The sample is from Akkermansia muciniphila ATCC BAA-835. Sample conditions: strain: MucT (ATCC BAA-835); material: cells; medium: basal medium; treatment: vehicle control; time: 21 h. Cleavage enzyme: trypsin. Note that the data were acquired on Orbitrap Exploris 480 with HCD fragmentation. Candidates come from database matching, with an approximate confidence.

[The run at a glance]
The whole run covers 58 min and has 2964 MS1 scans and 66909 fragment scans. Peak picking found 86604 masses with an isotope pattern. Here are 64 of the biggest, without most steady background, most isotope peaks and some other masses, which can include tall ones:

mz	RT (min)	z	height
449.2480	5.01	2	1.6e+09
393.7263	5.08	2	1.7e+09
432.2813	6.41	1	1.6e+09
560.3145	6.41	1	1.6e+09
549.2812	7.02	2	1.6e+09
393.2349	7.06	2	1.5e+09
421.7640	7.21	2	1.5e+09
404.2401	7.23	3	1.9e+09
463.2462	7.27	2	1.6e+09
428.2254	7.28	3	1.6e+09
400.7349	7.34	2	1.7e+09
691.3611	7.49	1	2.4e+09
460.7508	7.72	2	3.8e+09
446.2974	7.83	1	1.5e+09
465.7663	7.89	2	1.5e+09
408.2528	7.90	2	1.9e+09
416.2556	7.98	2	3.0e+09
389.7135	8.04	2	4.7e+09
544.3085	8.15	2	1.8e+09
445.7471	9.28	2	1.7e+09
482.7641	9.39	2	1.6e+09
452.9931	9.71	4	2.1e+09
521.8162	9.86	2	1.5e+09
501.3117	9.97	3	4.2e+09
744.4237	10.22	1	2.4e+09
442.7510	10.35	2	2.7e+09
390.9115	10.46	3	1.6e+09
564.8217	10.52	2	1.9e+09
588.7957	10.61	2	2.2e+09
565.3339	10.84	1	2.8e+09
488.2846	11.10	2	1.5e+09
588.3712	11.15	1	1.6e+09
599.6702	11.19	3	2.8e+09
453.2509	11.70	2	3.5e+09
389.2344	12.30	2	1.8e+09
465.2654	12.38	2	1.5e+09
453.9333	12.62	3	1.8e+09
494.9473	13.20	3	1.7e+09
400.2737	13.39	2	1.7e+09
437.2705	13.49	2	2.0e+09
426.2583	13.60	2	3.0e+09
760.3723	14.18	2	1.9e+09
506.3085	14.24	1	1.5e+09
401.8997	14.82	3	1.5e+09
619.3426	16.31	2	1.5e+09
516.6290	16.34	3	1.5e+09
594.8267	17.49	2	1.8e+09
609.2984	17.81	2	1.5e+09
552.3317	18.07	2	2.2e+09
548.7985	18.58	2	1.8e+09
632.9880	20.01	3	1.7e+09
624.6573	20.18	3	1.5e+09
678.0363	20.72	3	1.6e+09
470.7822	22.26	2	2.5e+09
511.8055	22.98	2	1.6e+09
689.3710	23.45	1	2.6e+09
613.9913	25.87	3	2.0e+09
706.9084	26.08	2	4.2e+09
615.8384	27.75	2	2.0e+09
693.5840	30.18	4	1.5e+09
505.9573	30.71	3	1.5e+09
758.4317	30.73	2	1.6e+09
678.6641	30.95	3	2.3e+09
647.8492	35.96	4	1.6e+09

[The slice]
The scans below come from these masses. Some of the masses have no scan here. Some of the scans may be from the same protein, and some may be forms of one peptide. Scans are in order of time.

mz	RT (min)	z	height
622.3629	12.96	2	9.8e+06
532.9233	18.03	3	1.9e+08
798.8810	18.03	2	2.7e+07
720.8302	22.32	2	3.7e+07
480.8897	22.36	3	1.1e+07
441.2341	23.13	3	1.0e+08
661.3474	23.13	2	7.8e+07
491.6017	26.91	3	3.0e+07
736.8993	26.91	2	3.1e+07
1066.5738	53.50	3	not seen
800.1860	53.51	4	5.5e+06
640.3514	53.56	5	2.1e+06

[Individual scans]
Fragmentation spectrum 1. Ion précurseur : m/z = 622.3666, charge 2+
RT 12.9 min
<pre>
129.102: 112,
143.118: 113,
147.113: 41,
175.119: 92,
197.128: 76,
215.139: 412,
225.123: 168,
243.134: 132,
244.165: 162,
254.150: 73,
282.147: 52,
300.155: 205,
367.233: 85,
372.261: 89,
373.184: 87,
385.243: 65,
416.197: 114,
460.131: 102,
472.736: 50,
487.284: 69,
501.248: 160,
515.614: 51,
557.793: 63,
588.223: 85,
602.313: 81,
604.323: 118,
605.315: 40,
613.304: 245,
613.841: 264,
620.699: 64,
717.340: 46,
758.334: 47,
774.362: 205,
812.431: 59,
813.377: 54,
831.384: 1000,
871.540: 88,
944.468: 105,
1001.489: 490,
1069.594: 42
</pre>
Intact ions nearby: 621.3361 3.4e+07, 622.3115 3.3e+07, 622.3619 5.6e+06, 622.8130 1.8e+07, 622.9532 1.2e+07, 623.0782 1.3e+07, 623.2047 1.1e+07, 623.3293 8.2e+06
Explained peaks: 613.841 (prec-NH3(2+)); 175.119 (y1); 871.540 (y7); 373.184 (b3); 1069.594 (b9)
Peptide call: RTDKVNELLR, probability 0.60
Source protein: Ribosome-binding factor A (rbfA, B2UQQ2), if the peptide is right

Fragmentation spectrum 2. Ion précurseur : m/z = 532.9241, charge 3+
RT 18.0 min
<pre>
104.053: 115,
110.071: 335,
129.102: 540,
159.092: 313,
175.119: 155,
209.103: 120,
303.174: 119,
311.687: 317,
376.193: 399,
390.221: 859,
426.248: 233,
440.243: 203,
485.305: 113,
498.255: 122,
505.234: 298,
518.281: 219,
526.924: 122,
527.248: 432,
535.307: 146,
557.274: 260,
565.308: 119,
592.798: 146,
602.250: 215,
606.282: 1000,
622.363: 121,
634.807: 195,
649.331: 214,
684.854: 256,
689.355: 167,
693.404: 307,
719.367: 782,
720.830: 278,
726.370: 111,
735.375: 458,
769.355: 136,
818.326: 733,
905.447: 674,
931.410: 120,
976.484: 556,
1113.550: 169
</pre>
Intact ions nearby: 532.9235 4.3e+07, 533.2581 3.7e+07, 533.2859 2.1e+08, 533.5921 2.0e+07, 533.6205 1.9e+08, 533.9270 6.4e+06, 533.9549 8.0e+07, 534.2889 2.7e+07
Explained peaks: 390.221 (y6(2+)); 818.326 (b8); 527.248 (prec-NH3(3+)); 720.830 (y13(2+)); 518.281 (y4-NH3); 602.250 (b6); 634.807 (y11(2+)); 175.119 (y1); 535.307 (y4); 498.255 (y8(2+)); 526.924 (prec-H2O(3+)); 931.410 (b9); 104.053 (M immonium)
Peptide call: RGDSGETDLMFGRR, probability 0.99
Source protein: Corrinoid adenosyltransferase (Amuc_0913, B2UQL0)
Likely co-fragmented peptide: KTAIAHAWLTEGSGR (3+, m/z 533.29): 376.193 (y4); 485.305 (b5); 505.234 (y5); 606.282 (y6); 622.363 (b6); 693.404 (b7); 719.367 (y7); 905.447 (y8); 976.484 (y9)

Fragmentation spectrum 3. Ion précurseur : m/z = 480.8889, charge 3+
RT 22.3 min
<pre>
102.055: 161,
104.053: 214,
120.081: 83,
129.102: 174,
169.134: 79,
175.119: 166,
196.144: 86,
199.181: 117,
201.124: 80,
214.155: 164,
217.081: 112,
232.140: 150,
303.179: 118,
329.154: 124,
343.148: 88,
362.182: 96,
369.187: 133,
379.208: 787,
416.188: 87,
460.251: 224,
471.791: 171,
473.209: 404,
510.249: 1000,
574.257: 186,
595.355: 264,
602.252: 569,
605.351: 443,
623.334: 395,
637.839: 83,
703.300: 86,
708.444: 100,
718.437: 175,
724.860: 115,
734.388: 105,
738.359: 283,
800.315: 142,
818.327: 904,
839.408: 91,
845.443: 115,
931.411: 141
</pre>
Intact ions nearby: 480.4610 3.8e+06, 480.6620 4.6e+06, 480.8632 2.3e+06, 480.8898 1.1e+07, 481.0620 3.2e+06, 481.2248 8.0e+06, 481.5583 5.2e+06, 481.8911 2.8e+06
Relative to scan 2, the neutral mass is about 156.11 Da lighter. The peaks in common include that scan's b6, b8, b9 and y1. Moved by the same mass: that scan's y4 to 379.208 (y3 here).
Explained peaks: 510.249 (y4); 818.327 (b8); 379.208 (y3); 602.252 (b6); 473.209 (b5); 623.334 (y5); 738.359 (y6); 104.053 (M immonium); 574.257 (a6); 175.119 (y1); 102.055 (E immonium); 232.140 (y2); 800.315 (b8-H2O); 931.411 (b9); 329.154 (b3); 217.081 (internal-TD); 362.182 (y3-NH3); 839.408 (y7); 343.148 (b7-H2O(2+)); 416.188 (b4); 703.300 (b7); 120.081 (F immonium)
Peptide call: RGDSGETDLMFGR, probability 0.99
Source protein: Corrinoid adenosyltransferase (Amuc_0913, B2UQL0)

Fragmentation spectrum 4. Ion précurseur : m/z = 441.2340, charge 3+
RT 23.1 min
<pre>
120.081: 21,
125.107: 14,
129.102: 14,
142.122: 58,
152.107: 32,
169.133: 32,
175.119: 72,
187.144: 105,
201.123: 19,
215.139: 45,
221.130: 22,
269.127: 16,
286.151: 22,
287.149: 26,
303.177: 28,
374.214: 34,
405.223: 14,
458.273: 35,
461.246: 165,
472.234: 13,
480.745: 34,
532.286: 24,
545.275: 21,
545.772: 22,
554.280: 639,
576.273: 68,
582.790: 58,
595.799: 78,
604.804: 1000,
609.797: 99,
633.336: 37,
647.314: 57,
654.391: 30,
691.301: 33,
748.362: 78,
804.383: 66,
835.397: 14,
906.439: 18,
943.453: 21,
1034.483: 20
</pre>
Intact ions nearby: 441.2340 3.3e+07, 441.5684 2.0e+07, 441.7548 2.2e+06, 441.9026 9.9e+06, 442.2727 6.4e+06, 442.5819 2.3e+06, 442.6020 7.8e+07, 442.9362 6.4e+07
Explained peaks: 604.804 (y10(2+)); 554.280 (y9(2+)); 461.246 (y4); 187.144 (a2); 595.799 (y10-H2O(2+)); 175.119 (y1); 576.273 (y5); 804.383 (y7); 215.139 (b2); 374.214 (y3); 480.745 (y8(2+)); 691.301 (y6); 303.177 (y2); 532.286 (internal-FRLD); 286.151 (y2-NH3); 545.772 (y9-NH3(2+)); 545.275 (y9-H2O(2+)); 120.081 (F immonium); 943.453 (y8-NH3); 405.223 (internal-TFR); 472.234 (y8-NH3(2+))
Peptide call: LTFRLDDSAQR, probability 0.99
Source protein: Ribosome-binding factor A (rbfA, B2UQQ2)

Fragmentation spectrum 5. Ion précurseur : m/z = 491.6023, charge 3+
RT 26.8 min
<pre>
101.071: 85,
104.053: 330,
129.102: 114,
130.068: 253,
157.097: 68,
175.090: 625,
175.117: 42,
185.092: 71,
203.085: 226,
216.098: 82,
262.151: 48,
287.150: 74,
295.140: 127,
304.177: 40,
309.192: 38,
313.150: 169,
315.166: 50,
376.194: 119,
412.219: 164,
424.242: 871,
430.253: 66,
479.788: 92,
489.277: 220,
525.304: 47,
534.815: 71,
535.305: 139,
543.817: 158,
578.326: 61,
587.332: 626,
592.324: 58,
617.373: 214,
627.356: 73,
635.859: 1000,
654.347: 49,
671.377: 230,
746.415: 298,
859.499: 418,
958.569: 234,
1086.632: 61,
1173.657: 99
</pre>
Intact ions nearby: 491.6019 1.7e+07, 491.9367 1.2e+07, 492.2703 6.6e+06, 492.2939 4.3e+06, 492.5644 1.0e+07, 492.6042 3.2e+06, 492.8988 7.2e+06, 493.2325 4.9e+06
Explained peaks: 635.859 (y11(2+)); 424.242 (y11(3+)); 587.332 (y10(2+)); 175.090 (a2); 859.499 (y7); 104.053 (M immonium); 746.415 (y6); 958.569 (y8); 671.377 (y12(2+)); 203.085 (b2); 489.277 (y4); 617.373 (y5); 313.150 (internal-PSQ); 412.219 (internal-PSQV); 543.817 (y9(2+)); 535.305 (y9-NH3(2+)); 295.140 (internal-PSQ-H2O); 376.194 (y3); 1173.657 (y10); 479.788 (y8(2+)); 101.071 (Q immonium); 216.098 (internal-SQ); 185.092 (internal-PS); 534.815 (y9-H2O(2+)); 157.097 (internal-PS-CO); 430.253 (y7(2+)); 578.326 (y10-H2O(2+)); 1086.632 (y9); 315.166 (internal-SQV); 654.347 (internal-PSQVLE); 262.151 (y2); 525.304 (internal-PSQVL); 175.117 (y1); 309.192 (y5(2+))
Peptide call: MAPSQVLEKLNSR, probability 0.99
Source protein: Ribosome-binding factor A (rbfA, B2UQQ2)

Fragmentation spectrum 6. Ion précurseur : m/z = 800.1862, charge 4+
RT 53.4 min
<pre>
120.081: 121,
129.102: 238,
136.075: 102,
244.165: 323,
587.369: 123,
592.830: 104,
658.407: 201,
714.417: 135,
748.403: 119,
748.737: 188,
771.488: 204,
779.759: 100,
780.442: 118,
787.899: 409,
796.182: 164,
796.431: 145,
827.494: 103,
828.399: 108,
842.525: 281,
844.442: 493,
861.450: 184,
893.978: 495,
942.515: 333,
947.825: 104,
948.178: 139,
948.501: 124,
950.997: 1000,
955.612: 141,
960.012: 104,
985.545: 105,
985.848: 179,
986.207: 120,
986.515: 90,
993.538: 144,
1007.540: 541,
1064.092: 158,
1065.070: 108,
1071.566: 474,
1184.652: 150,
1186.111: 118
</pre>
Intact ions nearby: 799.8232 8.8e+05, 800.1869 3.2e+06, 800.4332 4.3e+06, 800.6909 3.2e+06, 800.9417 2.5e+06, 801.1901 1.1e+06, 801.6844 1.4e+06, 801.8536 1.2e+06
Explained peaks: 950.997 (b17(2+)); 1007.540 (b18(2+)); 893.978 (b16(2+)); 844.442 (b15(2+)); 1071.566 (y9); 787.899 (b14(2+)); 942.515 (y8); 244.165 (y2); 129.102 (y1-H2O); 861.450 (b7); 1064.092 (b19(2+)); 1184.652 (y10); 714.417 (y6); 120.081 (F immonium); 1186.111 (b21(2+)); 592.830 (y10(2+)); 947.825 (b25(3+)); 827.494 (y7); 779.759 (y21(3+))
Peptide call: LTFRLDDSAQRGVDLVNLLEDIDKNLPK, probability 0.90
Source protein: Ribosome-binding factor A (rbfA, B2UQQ2)

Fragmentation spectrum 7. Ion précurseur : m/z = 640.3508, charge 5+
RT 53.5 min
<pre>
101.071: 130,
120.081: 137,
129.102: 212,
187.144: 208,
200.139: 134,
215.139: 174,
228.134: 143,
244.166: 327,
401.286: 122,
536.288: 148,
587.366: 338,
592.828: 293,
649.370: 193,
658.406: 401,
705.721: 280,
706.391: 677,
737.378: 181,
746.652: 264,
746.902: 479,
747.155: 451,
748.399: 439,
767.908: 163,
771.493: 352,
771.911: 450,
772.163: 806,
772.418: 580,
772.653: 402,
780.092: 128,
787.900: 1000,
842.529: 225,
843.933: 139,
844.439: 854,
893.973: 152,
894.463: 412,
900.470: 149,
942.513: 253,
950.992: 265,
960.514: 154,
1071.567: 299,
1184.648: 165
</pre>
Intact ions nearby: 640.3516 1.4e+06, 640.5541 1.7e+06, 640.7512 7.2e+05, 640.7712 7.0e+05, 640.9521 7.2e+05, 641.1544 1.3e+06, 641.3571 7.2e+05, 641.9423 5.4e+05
Same neutral mass as scan 6, in a different charge state and at about the same time. Shared peaks include scan 6's b15(2+), b16(2+), b17(2+), y2, y8, y9, y10 and y10(2+).
Explained peaks: 787.900 (b14(2+)); 844.439 (b15(2+)); 706.391 (y12(2+)); 244.166 (y2); 1071.567 (y9); 592.828 (y10(2+)); 950.992 (b17(2+)); 942.513 (y8); 129.102 (y1-H2O); 187.144 (a2); 649.370 (y11(2+)); 215.139 (b2); 1184.648 (y10); 893.973 (b16(2+)); 536.288 (y9(2+)); 228.134 (internal-NL); 120.081 (F immonium); 200.139 (internal-NL-CO); 101.071 (Q immonium)
Peptide call: LTFRLDDSAQRGVDLVNLLEDIDKNLPK, probability 0.90
Source protein: Ribosome-binding factor A (rbfA, B2UQQ2)

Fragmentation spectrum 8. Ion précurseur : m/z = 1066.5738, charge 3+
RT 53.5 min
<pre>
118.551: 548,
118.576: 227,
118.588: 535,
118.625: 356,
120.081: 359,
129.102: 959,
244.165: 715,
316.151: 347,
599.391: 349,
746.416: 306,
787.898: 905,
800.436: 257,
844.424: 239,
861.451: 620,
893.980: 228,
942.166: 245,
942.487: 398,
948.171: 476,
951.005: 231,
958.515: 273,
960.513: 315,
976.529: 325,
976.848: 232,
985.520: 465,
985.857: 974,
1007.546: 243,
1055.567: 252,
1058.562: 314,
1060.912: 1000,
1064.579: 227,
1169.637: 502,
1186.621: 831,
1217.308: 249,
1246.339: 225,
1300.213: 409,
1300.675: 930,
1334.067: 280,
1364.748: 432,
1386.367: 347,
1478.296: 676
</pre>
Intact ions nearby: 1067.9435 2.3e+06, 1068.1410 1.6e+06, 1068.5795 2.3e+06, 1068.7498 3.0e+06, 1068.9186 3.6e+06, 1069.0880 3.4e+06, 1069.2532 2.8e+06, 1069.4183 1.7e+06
The same neutral mass as scan 6, at another charge and at about the same time. Shared peaks include that scan's b7, b14(2+), b16(2+), b17(2+), b18(2+) and y2.
Explained peaks: 1060.912 (prec-NH3(3+)); 129.102 (y1-H2O); 787.898 (b14(2+)); 244.165 (y2); 861.451 (b7); 942.487 (b17-NH3(2+)); 120.081 (F immonium); 599.391 (y5); 746.416 (b6); 1055.567 (b19-NH3(2+)); 1007.546 (b18(2+)); 844.424 (b7-NH3); 951.005 (b17(2+)); 893.980 (b16(2+))
Peptide call: LTFRLDDSAQRGVDLVNLLEDIDKNLPK, probability 0.90
Source protein: Ribosome-binding factor A (rbfA, B2UQQ2)

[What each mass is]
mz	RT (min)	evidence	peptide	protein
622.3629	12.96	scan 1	RTDKVNELLR (uncertain)	rbfA, if the peptide is right
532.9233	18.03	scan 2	RGDSGETDLMFGRR	Corrinoid adenosyltransferase (B2UQL0)
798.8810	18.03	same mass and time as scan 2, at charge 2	RGDSGETDLMFGRR	Corrinoid adenosyltransferase (B2UQL0)
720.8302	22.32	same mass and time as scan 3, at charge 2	RGDSGETDLMFGR	Corrinoid adenosyltransferase (B2UQL0)
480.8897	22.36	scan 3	RGDSGETDLMFGR	Corrinoid adenosyltransferase (B2UQL0)
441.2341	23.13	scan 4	LTFRLDDSAQR	rbfA
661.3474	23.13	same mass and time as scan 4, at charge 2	LTFRLDDSAQR	rbfA
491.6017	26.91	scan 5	MAPSQVLEKLNSR	rbfA
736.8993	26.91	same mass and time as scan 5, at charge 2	MAPSQVLEKLNSR	rbfA
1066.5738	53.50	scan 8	LTFRLDDSAQRGVDLVNLLEDIDKNLPK	rbfA
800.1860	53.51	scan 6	LTFRLDDSAQRGVDLVNLLEDIDKNLPK	rbfA
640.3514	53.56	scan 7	LTFRLDDSAQRGVDLVNLLEDIDKNLPK	rbfA

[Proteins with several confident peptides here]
- Scans 2 and 3: 2 peptides of Corrinoid adenosyltransferase (Amuc_0913, B2UQL0). These scans cover residues 7-20 of its 185 residues.
- Scans 4, 5, 6, 7 and 8: 3 peptides of Ribosome-binding factor A (rbfA, B2UQQ2). These scans cover residues 55-67 and 87-114 of its 125 residues. Scan 1 may belong here too.